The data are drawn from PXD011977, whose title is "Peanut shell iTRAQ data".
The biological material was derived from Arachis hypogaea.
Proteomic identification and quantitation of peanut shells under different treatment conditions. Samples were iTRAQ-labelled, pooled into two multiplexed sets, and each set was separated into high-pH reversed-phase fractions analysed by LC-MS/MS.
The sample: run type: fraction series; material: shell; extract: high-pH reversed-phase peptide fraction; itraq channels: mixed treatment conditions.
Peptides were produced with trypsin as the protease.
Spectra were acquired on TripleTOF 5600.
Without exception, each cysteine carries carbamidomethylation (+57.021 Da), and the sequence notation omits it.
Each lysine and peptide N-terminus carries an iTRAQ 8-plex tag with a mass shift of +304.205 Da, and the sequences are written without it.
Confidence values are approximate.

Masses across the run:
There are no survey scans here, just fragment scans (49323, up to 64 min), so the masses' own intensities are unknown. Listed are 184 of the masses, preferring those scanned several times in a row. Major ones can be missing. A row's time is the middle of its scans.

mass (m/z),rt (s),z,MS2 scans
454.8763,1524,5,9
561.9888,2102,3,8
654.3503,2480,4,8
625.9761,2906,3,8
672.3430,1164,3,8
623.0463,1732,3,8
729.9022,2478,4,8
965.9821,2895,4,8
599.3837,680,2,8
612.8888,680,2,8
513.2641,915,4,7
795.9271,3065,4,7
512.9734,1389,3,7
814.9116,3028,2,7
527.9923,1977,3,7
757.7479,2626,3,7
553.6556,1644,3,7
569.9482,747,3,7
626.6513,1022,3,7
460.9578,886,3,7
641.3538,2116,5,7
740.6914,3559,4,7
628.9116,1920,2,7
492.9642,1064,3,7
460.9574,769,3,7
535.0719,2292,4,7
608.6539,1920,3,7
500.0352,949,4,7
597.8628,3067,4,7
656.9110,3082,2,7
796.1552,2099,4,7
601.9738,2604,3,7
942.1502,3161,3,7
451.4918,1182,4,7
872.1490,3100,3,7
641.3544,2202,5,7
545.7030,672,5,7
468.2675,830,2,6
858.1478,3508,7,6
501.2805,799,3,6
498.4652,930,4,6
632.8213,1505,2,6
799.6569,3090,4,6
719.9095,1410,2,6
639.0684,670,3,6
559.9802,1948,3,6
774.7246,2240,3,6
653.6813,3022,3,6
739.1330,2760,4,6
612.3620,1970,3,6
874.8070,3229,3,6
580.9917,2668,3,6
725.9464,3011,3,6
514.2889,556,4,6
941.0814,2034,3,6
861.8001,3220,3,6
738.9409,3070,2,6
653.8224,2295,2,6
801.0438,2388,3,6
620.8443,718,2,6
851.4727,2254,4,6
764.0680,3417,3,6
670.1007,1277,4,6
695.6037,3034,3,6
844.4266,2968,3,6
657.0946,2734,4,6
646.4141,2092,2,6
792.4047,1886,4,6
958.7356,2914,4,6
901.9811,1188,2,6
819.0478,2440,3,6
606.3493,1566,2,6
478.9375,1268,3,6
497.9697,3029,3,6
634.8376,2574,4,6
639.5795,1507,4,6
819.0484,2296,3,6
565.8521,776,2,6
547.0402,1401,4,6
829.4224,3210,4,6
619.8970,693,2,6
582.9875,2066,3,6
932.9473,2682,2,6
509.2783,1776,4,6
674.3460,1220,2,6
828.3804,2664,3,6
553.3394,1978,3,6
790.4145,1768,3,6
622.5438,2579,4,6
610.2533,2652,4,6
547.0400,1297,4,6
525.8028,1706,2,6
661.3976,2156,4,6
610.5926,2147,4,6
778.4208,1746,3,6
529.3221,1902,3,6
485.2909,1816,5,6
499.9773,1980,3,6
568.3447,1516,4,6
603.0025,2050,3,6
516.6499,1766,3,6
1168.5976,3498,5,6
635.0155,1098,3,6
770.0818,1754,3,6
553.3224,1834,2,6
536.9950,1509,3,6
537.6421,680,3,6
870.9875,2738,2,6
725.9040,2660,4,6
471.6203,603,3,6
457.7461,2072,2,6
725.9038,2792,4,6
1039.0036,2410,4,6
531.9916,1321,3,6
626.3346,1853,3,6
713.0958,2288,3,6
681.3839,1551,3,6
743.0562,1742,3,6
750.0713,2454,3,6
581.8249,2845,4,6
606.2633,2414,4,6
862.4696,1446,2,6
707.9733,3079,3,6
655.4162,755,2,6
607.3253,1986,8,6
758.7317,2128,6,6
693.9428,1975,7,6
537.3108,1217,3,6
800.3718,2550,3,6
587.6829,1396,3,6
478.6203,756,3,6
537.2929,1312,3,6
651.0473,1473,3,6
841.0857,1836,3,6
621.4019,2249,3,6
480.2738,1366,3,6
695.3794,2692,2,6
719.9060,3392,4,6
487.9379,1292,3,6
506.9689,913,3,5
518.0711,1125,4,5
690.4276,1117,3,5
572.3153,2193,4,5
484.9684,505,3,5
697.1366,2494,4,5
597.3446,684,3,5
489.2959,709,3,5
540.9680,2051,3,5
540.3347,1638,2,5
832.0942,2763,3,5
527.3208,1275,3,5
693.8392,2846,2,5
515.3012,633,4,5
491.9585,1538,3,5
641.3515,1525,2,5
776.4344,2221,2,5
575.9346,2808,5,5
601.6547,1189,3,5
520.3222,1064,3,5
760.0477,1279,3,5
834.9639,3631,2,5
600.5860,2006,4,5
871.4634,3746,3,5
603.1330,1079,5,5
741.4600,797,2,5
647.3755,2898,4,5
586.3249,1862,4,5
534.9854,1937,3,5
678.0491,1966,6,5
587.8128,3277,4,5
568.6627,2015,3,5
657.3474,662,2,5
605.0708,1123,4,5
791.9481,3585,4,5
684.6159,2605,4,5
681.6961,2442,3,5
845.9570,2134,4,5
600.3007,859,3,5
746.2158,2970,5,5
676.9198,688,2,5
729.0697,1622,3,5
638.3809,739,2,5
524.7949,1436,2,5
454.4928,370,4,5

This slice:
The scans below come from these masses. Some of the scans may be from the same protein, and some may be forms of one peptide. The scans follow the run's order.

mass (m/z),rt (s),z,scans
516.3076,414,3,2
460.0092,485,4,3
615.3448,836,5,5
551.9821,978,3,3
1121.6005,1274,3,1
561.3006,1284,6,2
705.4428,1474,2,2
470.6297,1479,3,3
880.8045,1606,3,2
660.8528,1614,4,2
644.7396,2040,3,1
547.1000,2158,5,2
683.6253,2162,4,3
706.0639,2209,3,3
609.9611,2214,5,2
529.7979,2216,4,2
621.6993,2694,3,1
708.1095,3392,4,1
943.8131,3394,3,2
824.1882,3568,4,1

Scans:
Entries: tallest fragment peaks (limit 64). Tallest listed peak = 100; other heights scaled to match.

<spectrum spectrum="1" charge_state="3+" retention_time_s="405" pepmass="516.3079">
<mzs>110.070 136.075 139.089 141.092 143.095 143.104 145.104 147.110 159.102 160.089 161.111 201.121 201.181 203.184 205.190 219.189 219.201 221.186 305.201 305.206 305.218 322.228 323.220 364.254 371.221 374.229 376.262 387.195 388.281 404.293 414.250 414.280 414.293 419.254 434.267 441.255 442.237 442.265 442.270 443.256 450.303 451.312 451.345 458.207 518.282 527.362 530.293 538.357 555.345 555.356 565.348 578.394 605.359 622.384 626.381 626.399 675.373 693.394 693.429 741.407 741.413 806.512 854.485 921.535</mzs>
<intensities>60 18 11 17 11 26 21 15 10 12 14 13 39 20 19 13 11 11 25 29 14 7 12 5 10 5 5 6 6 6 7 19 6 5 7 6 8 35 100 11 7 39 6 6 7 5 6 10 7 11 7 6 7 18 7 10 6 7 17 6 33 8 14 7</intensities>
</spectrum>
Peak assignments: 110.070 imm(H); 414.280 a1; 442.270 b1; 451.312 y1; 527.362 a2; 555.356 b2; 605.359 y3-NH3; 622.384 y3; 626.399 b3; 693.429 y4; 741.413 b4; 806.512 y5; 921.535 y6
Likeliest peptide: HIAN(+0.98)IAGNK (more likely than not); HIAN(+0.98)LAGNK (less likely)

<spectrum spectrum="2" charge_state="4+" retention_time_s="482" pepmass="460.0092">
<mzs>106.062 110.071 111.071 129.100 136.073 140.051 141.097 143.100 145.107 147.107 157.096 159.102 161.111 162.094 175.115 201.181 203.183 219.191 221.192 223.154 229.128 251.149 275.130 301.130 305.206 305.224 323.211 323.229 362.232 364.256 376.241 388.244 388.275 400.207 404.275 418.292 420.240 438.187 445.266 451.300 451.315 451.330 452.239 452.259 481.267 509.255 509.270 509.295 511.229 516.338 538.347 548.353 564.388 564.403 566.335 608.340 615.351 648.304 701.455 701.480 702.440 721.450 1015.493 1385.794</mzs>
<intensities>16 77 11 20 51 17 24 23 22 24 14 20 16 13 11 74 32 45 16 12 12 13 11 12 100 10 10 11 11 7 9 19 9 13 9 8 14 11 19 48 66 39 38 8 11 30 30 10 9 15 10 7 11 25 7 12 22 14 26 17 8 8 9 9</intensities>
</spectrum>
Peak assignments: 110.071 imm(H); 136.073 imm(Y); 438.187 int. YHH; 451.315 y1; 452.239 b1; 481.267 a2; 509.270 b2; 564.403 y2; 608.340 b3; 615.351 y7++; 701.455 y3; 1385.794 y9
Likeliest peptide: M(+15.99)GVEVYHHLK (almost certain)

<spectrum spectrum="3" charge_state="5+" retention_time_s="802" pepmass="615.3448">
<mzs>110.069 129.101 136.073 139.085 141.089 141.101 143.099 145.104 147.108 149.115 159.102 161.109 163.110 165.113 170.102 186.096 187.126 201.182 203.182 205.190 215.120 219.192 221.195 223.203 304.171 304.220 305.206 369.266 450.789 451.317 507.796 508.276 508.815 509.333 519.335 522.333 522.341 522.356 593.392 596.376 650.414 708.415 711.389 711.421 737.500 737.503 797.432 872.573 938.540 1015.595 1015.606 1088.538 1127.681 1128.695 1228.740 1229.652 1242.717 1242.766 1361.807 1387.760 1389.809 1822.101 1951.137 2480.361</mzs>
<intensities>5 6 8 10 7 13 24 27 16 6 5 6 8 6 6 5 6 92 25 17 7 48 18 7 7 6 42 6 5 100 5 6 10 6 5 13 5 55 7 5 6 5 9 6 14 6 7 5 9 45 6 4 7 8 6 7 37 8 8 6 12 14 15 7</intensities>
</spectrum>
Peak assignments: 136.073 imm(Y); 369.266 b1++; 450.789 b2++; 451.317 y1; 522.356 y2; 593.392 y3; 650.414 y4; 737.503 b1; 872.573 a2; 1015.606 b3; 1128.695 b4; 1242.717 b5; 1361.807 a6; 1389.809 b6; 1822.101 b7; 1951.137 b8; 2480.361 b13
Likeliest peptide: KYDLNFKEENNN(+0.98)GAAK (about even); KYDLNFKEEN(+0.98)NNGAAK (less likely); KYDLNFKEENN(+0.98)NGAAK (less likely); KYDLNFKEENNNGAAK with an M+1 precursor (less likely)

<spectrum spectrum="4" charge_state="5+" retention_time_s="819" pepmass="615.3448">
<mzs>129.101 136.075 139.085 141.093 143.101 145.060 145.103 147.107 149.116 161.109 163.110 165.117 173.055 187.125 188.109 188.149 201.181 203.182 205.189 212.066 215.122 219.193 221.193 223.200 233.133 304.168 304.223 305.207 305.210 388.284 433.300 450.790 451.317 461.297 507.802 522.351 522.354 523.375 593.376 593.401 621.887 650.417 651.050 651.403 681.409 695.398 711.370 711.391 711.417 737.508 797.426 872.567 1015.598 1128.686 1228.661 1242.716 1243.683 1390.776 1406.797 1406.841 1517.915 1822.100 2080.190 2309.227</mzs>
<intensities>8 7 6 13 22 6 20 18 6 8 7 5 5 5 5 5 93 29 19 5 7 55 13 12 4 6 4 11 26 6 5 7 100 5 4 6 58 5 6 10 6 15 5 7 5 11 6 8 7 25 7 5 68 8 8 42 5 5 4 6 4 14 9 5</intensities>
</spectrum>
Peak assignments: 136.075 imm(Y); 145.060 int. N(+0.98)G-CO; 173.055 int. N(+0.98)G; 305.210 whole tag; 450.790 b2++; 451.317 y1; 522.354 y2; 593.401 y3; 650.417 y4; 651.050 b8+++; 695.398 b6++; 737.508 b1; 872.567 a2; 1015.598 b3; 1128.686 b4; 1242.716 b5; 1822.100 b7; 2080.190 b9
Likeliest peptide: KYDLNFKEENNN(+0.98)GAAK (more likely than not); KYDLNFKEEN(+0.98)NNGAAK (less likely); KYDLNFKEENN(+0.98)NGAAK (less likely); KYDLNFKEENNNGAAK with an M+1 precursor (less likely)

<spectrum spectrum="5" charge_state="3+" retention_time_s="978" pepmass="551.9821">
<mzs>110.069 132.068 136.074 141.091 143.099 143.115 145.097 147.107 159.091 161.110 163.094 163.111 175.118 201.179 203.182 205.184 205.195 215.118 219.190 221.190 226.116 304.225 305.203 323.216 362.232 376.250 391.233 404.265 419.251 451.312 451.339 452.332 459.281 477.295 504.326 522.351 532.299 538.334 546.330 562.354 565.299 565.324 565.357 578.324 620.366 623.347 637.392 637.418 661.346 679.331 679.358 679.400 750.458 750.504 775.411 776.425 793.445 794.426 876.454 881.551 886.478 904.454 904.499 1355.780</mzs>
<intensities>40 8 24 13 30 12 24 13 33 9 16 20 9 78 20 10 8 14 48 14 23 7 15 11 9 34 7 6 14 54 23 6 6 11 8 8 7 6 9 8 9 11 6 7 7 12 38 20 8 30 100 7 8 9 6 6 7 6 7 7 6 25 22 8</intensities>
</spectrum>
Peak assignments: 159.091 imm(W); 376.250 b1; 451.312 y1; 459.281 b2-H2O; 477.295 b2; 546.330 b3-H2O; 620.366 y2-NH3; 637.392 y2; 661.346 b4-H2O; 679.358 b4; 776.425 b5; 904.454 b6
Likeliest peptide: ATSDPQIWK (almost certain)

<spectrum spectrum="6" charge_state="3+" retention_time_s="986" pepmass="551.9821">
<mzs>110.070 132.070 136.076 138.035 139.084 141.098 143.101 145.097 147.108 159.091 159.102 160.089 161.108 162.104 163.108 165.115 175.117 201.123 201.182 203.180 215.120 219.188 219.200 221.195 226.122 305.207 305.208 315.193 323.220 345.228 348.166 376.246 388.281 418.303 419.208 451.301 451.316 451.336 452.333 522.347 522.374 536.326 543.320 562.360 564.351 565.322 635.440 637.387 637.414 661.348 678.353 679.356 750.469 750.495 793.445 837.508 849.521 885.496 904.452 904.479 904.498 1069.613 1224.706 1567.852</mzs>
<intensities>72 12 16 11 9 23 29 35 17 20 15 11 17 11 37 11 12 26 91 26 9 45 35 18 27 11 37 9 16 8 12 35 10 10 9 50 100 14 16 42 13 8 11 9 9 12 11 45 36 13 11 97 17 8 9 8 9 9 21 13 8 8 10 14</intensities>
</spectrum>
Same precursor as scan 5 and at about the same time. Recurring here: scan 5's b1, b4, y1 and y2.
Peak assignments: 159.091 imm(W); 305.208 whole tag; 376.246 b1; 451.316 y1; 536.326 a3; 637.387 y2; 661.348 b4-H2O; 679.356 b4; 750.469 y3; 904.479 b6
Likeliest peptide: ATSDPQIWK (almost certain)

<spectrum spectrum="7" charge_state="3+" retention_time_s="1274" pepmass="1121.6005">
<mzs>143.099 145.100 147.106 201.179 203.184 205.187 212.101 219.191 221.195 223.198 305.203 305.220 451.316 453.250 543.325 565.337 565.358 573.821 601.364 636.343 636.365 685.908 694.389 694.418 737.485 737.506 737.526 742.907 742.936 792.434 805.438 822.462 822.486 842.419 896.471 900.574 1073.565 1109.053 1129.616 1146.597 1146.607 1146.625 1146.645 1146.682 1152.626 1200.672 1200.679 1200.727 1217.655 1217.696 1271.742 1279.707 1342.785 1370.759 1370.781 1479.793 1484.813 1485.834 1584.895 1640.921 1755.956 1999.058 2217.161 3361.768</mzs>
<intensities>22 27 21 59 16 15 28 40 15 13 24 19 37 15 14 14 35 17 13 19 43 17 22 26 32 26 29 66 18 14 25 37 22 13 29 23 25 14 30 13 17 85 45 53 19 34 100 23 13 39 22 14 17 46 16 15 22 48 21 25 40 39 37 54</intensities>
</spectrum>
Peak assignments: 212.101 int. PN; 451.316 y1; 543.325 b4++; 565.358 y2; 573.821 y7++; 636.365 b6++; 685.908 b7++; 737.506 b1; 742.907 b8++; 805.438 y4-NH3; 822.462 y4; 900.574 b2; 1073.565 b15++; 1109.053 b16++; 1129.616 y7-NH3; 1146.645 y7; 1200.672 y8-NH3; 1200.679 b5; 1217.696 y8; 1271.742 b6; 1342.785 a7; 1370.781 b7; 1484.813 b8; 1640.921 b10; 1755.956 b11; 1999.058 b14; 2217.161 b16
Likeliest peptide: KYGQDAVNVGDEGGFAPNIQENK (almost certain)

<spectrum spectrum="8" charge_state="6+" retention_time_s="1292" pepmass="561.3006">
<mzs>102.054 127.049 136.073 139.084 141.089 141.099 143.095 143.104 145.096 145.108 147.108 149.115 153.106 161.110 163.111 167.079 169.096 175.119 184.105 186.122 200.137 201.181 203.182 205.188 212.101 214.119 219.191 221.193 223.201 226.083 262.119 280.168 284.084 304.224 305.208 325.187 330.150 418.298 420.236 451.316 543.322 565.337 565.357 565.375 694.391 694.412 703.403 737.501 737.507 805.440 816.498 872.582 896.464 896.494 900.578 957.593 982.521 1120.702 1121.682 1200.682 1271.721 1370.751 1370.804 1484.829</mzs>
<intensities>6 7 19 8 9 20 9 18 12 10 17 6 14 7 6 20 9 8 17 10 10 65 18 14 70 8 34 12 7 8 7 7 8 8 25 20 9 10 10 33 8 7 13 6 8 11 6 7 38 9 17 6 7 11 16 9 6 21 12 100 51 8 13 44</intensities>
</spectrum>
The same neutral mass as scan 7, at another charge and at about the same time. Recurring here: that scan's b2, b4++, b5, b6, b7, b8, y1 and y2.
Peak assignments: 102.054 imm(E); 262.119 int. GGF; 325.187 int. PNI; 451.316 y1; 543.322 b4++; 565.357 y2; 694.412 y3; 737.507 b1; 805.440 y4-NH3; 872.582 a2; 900.578 b2; 957.593 b3; 1200.682 b5; 1271.721 b6; 1370.804 b7; 1484.829 b8
Likeliest peptide: KYGQDAVNVGDEGGFAPNIQENK (almost certain)

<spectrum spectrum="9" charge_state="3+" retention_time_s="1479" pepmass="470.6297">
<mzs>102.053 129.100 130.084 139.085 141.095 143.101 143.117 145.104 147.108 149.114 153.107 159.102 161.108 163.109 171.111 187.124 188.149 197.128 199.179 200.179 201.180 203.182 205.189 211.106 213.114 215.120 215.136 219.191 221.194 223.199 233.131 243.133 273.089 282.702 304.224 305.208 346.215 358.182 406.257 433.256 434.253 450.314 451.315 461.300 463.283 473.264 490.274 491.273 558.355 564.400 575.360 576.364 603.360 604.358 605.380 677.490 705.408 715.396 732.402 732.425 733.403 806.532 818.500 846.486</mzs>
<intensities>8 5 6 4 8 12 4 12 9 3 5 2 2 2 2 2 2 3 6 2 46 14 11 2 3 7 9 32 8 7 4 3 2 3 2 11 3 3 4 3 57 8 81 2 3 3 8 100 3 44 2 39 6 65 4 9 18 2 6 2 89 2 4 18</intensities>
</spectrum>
Peak assignments: 102.053 imm(E); 143.117 int. GL-CO; 171.111 int. GL; 243.133 int. LE; 282.702 y2++; 406.257 a1; 434.253 b1; 451.315 y1; 463.283 a2; 473.264 b2-H2O; 491.273 b2; 564.400 y2; 576.364 a3; 604.358 b3; 677.490 y3; 705.408 a4; 715.396 b4-H2O; 733.403 b4; 806.532 y4; 846.486 b5
Likeliest peptide: EGLELLK (almost certain)

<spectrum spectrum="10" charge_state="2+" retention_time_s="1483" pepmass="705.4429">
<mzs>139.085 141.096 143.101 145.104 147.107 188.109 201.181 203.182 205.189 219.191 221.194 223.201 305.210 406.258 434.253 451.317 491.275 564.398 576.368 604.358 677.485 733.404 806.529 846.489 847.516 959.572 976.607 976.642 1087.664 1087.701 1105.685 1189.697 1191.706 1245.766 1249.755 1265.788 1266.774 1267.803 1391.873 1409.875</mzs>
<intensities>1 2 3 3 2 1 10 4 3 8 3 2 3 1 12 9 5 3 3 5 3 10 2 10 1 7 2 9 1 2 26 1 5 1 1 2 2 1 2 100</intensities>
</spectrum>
The same neutral mass as scan 9, at another charge and at about the same time. Shared peaks include scan 9's b2, b3, b4, b5, y1, y2, y3 and y4.
Peak assignments: 305.210 whole tag; 406.258 a1; 434.253 b1; 451.317 y1; 491.275 b2; 564.398 y2; 576.368 a3; 604.358 b3; 677.485 y3; 733.404 b4; 806.529 y4; 846.489 b5; 959.572 b6; 976.642 y6; 1409.875 parent
Likeliest peptide: EGLELLK (almost certain)

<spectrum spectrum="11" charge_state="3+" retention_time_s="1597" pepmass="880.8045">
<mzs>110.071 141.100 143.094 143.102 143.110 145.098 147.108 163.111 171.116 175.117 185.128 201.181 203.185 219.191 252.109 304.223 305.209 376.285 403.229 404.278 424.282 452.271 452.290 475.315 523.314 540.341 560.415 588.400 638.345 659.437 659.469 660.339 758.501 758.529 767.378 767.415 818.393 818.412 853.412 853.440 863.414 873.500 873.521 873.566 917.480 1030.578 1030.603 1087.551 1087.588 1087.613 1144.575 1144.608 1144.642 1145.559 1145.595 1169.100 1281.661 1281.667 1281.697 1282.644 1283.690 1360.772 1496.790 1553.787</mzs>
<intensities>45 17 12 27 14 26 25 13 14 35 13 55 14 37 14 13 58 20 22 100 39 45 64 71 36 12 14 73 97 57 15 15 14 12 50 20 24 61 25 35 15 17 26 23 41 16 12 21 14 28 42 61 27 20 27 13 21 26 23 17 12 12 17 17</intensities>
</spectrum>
Peak assignments: 110.071 imm(H); 175.117 y1; 252.109 int. HGG; 305.209 whole tag; 376.285 a1; 403.229 y3; 404.278 b1; 475.315 b2; 560.415 a3; 588.400 b3; 659.437 b4; 660.339 y5; 758.501 b5; 818.393 y7; 873.521 b6; 917.480 y8; 1087.588 y10; 1144.608 y11; 1169.100 b20++; 1281.661 y12; 1496.790 b11
Likeliest peptide: VALAVDQTQEHGGLVSAQEVER (almost certain)

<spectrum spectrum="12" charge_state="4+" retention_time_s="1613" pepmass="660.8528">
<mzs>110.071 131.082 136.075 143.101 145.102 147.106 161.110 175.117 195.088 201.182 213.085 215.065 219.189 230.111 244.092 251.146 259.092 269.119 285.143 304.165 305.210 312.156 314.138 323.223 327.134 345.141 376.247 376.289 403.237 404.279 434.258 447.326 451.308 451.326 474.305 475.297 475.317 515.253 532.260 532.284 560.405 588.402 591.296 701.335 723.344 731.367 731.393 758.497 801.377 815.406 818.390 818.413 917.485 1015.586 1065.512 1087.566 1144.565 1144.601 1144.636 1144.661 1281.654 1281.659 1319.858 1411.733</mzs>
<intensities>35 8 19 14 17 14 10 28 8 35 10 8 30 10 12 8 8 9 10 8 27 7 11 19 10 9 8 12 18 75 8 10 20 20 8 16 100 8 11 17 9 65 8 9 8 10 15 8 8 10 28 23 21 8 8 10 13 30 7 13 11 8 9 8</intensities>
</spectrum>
Same neutral mass as scan 11, at another charge and at about the same time. The peaks in common include that scan's b5, y1, y3, y7, y8, y10, y11 and y12.
Peak assignments: 110.071 imm(H); 175.117 y1; 195.088 int. HG; 230.111 int. QT; 244.092 int. DQ; 304.165 y2; 305.210 whole tag; 345.141 int. DQT; 376.289 a1; 403.237 y3; 404.279 b1; 447.326 a2; 475.317 b2; 515.253 y4-NH3; 560.405 a3; 588.402 b3; 731.367 y6; 758.497 b5; 801.377 y7-NH3; 818.390 y7; 917.485 y8; 1087.566 y10; 1144.601 y11; 1281.654 y12
Likeliest peptide: VALAVDQTQEHGGLVSAQEVER (almost certain)

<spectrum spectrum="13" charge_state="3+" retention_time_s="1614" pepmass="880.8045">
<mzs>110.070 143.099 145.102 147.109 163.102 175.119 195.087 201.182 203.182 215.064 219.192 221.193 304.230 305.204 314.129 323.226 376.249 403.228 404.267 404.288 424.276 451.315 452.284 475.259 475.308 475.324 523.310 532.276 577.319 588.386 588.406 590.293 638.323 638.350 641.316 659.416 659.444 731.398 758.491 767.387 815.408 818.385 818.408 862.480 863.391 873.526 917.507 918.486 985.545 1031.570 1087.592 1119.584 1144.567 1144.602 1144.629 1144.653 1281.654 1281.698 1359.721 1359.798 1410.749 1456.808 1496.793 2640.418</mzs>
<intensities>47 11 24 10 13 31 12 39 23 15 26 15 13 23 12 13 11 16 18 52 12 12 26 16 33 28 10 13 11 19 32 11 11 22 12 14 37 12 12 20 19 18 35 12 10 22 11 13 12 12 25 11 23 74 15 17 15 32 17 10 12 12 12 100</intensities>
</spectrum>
The same precursor as scan 11 and at about the same time. Shared peaks include that scan's b6, b11, y1, y3, y7, y10, y11 and y12.
Peak assignments: 110.070 imm(H); 175.119 y1; 403.228 y3; 404.288 b1; 475.324 b2; 532.276 y4; 588.406 b3; 659.444 b4; 818.408 y7; 862.480 b14++; 873.526 b6; 1087.592 y10; 1119.584 b19++; 1144.602 y11; 1281.654 y12; 1359.721 b10; 1496.793 b11; 2640.418 parent
Likeliest peptide: VALAVDQTQEHGGLVSAQEVER (almost certain)

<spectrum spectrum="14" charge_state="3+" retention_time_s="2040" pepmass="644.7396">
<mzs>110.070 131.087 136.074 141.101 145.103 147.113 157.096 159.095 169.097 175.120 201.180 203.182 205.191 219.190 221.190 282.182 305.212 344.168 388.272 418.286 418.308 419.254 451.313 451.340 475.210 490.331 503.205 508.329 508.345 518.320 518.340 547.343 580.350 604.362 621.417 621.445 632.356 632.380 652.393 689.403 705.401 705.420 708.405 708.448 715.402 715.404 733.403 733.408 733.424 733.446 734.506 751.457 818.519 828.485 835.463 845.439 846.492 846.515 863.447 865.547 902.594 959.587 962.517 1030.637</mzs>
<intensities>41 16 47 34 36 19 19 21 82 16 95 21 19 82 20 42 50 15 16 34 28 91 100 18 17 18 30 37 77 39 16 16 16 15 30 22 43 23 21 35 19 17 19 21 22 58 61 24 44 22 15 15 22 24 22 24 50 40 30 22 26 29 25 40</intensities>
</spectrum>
Peak assignments: 305.212 whole tag; 419.254 b1; 451.313 y1; 490.331 a2; 508.345 y2; 518.320 b2; 604.362 a3; 621.417 y3; 632.356 b3; 705.420 a4; 715.404 b4-H2O; 733.408 b4; 734.506 y4; 828.485 b5-H2O; 846.492 b5; 902.594 y6; 959.587 b6; 1030.637 b7
Likeliest peptide: NVNTIIAPALIGK (almost certain)

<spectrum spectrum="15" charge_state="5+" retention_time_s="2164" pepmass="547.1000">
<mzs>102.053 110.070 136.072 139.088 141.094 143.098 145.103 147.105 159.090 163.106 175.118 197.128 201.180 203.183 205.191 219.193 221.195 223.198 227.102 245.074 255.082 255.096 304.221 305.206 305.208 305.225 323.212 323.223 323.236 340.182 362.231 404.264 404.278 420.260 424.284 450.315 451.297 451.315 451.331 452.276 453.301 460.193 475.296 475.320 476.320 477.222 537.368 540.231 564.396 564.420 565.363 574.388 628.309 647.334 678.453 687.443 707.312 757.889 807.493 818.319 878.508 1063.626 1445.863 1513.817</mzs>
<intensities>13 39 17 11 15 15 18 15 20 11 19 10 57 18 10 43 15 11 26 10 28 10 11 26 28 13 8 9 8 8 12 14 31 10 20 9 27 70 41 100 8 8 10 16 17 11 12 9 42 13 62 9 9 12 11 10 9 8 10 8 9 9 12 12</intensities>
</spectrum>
Peak assignments: 110.070 imm(H); 424.284 a1; 451.315 y1; 452.276 b1; 537.368 a2; 540.231 int. PTDPE; 564.396 y2; 565.363 b2; 678.453 b3; 757.889 y11-NH3++; 807.493 b4; 1063.626 b7; 1513.817 b11
Likeliest peptide: FIIEAANHPTDPEADEILK (highly likely)

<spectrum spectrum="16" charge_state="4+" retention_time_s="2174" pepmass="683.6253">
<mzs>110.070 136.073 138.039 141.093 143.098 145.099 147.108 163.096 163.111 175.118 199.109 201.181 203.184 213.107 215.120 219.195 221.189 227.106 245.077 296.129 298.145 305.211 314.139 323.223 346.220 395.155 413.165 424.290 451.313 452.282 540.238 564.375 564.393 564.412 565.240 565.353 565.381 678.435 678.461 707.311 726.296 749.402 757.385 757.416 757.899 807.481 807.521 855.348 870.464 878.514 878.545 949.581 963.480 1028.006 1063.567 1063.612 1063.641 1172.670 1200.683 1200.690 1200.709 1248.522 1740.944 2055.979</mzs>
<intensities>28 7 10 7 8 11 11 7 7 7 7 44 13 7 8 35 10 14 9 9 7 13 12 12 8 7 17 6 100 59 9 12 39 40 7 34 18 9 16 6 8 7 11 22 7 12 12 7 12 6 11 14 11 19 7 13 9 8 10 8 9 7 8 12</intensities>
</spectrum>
The same neutral mass as scan 15, in a different charge state and at about the same time. The peaks in common include scan 15's b1, b3, b4, b7, y1 and y2.
Peak assignments: 110.070 imm(H); 305.211 whole tag; 413.165 int. DPEA; 424.290 a1; 451.313 y1; 452.282 b1; 564.393 y2; 678.461 b3; 757.416 b11++; 757.899 y11-NH3++; 807.481 b4; 870.464 b13++; 878.514 b5; 949.581 b6; 963.480 b15++; 1028.006 b16++; 1063.612 b7; 1172.670 a8; 1200.683 b8
Likeliest peptide: FIIEAANHPTDPEADEILK (almost certain)

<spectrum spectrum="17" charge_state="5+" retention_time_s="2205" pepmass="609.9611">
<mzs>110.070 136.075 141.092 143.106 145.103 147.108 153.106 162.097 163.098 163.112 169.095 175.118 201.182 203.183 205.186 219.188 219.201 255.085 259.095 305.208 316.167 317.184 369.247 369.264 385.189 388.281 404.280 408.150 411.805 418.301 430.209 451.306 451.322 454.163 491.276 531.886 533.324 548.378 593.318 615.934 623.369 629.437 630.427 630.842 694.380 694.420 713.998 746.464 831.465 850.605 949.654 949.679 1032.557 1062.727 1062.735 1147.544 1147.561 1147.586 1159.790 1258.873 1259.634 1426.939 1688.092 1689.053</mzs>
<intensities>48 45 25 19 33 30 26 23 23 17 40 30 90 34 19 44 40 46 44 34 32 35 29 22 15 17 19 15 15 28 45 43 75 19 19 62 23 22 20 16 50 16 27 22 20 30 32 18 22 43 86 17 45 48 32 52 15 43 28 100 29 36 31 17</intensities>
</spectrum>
Peak assignments: 110.070 imm(H); 316.167 int. PAF; 369.264 b1++; 430.209 int. PAFN; 451.322 y1; 531.886 b4++; 623.369 y3; 694.420 y4; 713.998 b8++; 831.465 y5; 850.605 b2; 949.654 b3; 1032.557 y8; 1062.735 b4; 1159.790 b5; 1258.873 b6; 1426.939 b8; 1688.092 b10
Likeliest peptide: KLVLPVPAFNVINGGSHAGN(+0.98)K (almost certain)

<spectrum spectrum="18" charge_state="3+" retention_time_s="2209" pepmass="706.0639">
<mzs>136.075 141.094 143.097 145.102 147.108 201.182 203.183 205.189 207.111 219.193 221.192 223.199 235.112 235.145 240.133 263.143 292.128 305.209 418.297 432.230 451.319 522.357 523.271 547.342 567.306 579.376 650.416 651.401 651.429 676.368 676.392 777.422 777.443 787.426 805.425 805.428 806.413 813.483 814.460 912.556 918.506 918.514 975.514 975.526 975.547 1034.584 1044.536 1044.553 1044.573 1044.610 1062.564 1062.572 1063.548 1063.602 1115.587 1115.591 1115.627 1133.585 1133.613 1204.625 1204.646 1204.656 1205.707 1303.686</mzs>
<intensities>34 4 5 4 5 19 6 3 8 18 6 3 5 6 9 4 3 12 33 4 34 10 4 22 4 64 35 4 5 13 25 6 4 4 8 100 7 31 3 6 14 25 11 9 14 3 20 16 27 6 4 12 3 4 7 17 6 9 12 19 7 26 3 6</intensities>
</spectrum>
Peak assignments: 136.075 imm(Y); 292.128 int. YAG; 418.297 b1; 451.319 y1; 522.357 y2; 547.342 b2; 579.376 y3; 650.416 y4; 676.392 b3; 787.426 b4-H2O; 805.425 b4; 813.483 y5; 912.556 y6; 918.506 b5; 975.526 b6; 1044.553 b7-H2O; 1062.564 b7; 1115.587 b8-H2O; 1133.585 b8; 1204.646 b9; 1303.686 b10
Likeliest peptide: IEEELGSAAVYAGAK (almost certain)

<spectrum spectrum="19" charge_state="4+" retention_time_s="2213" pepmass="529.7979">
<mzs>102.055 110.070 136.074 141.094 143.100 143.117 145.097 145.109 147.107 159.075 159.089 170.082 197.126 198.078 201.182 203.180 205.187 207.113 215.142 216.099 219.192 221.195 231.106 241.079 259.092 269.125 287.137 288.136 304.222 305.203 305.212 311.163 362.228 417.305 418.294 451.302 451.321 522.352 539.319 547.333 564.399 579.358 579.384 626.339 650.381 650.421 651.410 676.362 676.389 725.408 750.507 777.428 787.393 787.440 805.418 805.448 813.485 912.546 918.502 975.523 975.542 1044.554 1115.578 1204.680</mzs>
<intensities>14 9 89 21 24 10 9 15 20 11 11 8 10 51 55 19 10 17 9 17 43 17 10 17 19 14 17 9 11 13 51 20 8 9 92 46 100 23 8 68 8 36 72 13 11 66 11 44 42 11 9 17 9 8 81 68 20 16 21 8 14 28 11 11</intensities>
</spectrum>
The same neutral mass as scan 18, at another charge and at about the same time. The peaks in common include that scan's b5, b6, y1, y2, y3, y4, y5 and y6.
Peak assignments: 102.055 imm(E); 136.074 imm(Y); 159.075 int. SA; 216.099 int. GSA; 241.079 int. EE-H2O; 259.092 int. EE; 287.137 int. GSAA; 305.212 whole tag; 418.294 b1; 451.321 y1; 522.352 y2; 547.333 b2; 579.384 y3; 650.421 y4; 676.389 b3; 777.428 a4; 805.418 b4; 813.485 y5; 912.546 y6; 918.502 b5; 975.523 b6; 1044.554 b7-H2O; 1115.578 b8-H2O
Likeliest peptide: IEEELGSAAVYAGAK (almost certain)

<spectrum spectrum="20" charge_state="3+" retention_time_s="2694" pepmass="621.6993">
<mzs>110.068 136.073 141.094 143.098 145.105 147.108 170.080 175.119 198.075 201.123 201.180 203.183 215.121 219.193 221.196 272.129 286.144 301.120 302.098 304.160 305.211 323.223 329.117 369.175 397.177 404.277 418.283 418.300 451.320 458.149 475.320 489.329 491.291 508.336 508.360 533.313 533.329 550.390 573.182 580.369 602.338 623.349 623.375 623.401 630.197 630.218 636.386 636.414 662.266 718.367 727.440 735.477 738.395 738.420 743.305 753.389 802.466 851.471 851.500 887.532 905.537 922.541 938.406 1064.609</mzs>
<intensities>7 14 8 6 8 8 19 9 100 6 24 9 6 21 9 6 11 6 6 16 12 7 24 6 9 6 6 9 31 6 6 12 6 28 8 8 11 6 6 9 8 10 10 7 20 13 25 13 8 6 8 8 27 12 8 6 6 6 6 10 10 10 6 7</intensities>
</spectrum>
Peak assignments: 418.300 b1; 451.320 y1; 489.329 b2; 580.369 y2; 636.414 b3; 727.440 y3; 735.477 b4; 851.500 y5-H2O; 905.537 b6-H2O; 922.541 y6-H2O
Likeliest peptide: LAFVTSAAAFEK (almost certain)

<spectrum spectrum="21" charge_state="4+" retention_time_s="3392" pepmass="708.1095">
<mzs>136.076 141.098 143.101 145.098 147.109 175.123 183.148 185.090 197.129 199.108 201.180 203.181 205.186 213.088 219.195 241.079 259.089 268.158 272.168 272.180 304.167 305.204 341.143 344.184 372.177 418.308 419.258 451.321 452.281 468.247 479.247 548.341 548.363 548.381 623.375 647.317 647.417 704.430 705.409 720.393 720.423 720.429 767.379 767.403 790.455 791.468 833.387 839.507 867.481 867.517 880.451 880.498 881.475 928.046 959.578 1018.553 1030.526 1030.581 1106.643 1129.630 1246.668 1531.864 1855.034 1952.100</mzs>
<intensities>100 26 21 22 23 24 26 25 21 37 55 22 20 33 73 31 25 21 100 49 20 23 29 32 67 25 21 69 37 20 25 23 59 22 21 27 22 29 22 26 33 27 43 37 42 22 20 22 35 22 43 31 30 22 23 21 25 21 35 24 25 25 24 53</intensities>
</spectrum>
Peak assignments: 136.076 imm(Y); 175.123 y1; 272.168 y2; 647.317 y5; 647.417 b4; 704.430 b5; 833.387 y7; 867.481 b6; 1129.630 b8
Likeliest peptide: IAASGYYVVVPDFFYGEPYDPR (highly likely)

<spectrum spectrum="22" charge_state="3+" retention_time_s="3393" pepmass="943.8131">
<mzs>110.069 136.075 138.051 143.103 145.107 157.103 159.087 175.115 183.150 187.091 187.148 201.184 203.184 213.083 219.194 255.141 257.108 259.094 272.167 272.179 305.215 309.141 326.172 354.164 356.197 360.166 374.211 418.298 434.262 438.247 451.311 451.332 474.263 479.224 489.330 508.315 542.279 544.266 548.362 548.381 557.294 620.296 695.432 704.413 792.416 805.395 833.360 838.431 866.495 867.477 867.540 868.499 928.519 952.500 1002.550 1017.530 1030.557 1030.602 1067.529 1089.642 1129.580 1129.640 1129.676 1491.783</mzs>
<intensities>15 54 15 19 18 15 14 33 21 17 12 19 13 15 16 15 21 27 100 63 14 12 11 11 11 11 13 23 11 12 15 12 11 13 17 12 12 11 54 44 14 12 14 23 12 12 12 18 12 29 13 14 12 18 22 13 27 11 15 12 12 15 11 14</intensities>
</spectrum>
Same neutral mass as scan 21, at another charge and at about the same time. The peaks in common include scan 21's b5, b6, b8 and y2.
Peak assignments: 136.075 imm(Y); 175.115 y1; 255.141 y2-NH3; 272.167 y2; 418.298 b1; 489.330 b2; 704.413 b5; 833.360 y7; 867.477 b6; 1002.550 a7; 1030.557 b7; 1129.640 b8
Likeliest peptide: IAASGYYVVVPDFFYGEPYDPR (highly likely)

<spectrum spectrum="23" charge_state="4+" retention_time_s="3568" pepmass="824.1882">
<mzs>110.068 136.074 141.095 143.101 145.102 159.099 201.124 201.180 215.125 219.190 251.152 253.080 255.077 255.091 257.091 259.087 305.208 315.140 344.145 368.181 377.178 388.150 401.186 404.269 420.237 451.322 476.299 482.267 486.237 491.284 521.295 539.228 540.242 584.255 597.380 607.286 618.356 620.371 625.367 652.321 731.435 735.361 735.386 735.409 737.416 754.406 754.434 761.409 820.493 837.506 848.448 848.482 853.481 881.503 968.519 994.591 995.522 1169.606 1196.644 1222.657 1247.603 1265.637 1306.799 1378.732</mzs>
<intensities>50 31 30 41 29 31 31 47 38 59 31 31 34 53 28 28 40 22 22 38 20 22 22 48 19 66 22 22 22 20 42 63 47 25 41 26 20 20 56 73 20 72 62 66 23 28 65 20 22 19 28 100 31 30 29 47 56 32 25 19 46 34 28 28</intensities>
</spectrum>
Peak assignments: 344.145 int. EVD; 388.150 int. ASND; 451.322 y1; 521.295 b2; 620.371 b3; 735.386 b4; 737.416 y4-NH3; 754.434 y4; 848.482 b5; 853.481 y5; 968.519 y6; 995.522 b6; 1169.606 y8; 1265.637 b9-H2O; 1378.732 b10-H2O
Likeliest peptide: SEVDIFNSSLASLISSVASNDVESSK (highly likely)

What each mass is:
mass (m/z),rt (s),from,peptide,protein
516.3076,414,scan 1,HIAN(+0.98)IAGNK (I or L uncertain),phosphopyruvate hydratase (A0A444YP26)
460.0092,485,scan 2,M(+15.99)GVEVYHHLK,phosphopyruvate hydratase (A0A444YP26)
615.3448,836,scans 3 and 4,KYDLNFKEENNN(+0.98)GAAK (modification uncertain),phosphopyruvate hydratase (A0A444YP26)
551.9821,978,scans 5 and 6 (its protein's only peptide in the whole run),ATSDPQIWK,Pyruvate dehydrogenase E1 component subunit alpha (A0A445EHL8) (rests on one peptide)
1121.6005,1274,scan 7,KYGQDAVNVGDEGGFAPNIQENK,phosphopyruvate hydratase (A0A444YP26)
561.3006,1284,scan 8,KYGQDAVNVGDEGGFAPNIQENK,phosphopyruvate hydratase (A0A444YP26)
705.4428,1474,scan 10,EGLELLK,phosphopyruvate hydratase (A0A444YP26)
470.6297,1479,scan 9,EGLELLK,phosphopyruvate hydratase (A0A444YP26)
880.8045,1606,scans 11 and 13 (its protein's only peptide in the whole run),VALAVDQTQEHGGLVSAQEVER,Glycosyltransferase (A0A6B9V2A3) (rests on one peptide)
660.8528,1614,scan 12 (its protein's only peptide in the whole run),VALAVDQTQEHGGLVSAQEVER,Glycosyltransferase (A0A6B9V2A3) (rests on one peptide)
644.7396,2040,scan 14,NVNTIIAPALIGK,phosphopyruvate hydratase (A0A444YP26)
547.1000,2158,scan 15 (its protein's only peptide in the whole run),FIIEAANHPTDPEADEILK,Glutamate dehydrogenase (A0A445CSV5) (rests on one peptide)
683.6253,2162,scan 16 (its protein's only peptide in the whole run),FIIEAANHPTDPEADEILK,Glutamate dehydrogenase (A0A445CSV5) (rests on one peptide)
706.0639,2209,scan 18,IEEELGSAAVYAGAK,a variant or close relative of phosphopyruvate hydratase (A0A444YP26)
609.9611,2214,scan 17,KLVLPVPAFNVINGGSHAGN(+0.98)K,phosphopyruvate hydratase (A0A444YP26)
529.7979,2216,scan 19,IEEELGSAAVYAGAK,a variant or close relative of phosphopyruvate hydratase (A0A444YP26)
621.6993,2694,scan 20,LAFVTSAAAFEK,Maintenance of Photosystem II under High light 2 C-terminal domain-containing protein (A0A445EMH0)
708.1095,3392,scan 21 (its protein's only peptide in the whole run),IAASGYYVVVPDFFYGEPYDPR,Dienelactone hydrolase domain-containing protein (A0A445AX91) (rests on one peptide)
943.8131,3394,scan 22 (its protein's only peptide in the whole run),IAASGYYVVVPDFFYGEPYDPR,Dienelactone hydrolase domain-containing protein (A0A445AX91) (rests on one peptide)
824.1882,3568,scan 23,SEVDIFNSSLASLISSVASNDVESSK,Maintenance of Photosystem II under High light 2 C-terminal domain-containing protein (A0A445EMH0)

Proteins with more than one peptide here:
- Scans 1, 2, 3, 4, 7, 8, 9, 10, 14, 17, 18 and 19: 8 peptides of phosphopyruvate hydratase (Ahy_B06g082926, A0A444YP26) or of its close relatives.
- Scans 20 and 23: 2 peptides of Maintenance of Photosystem II under High light 2 C-terminal domain-containing protein (Ahy_A01g001227, A0A445EMH0). These scans cover residues 164-201 of its 215 residues.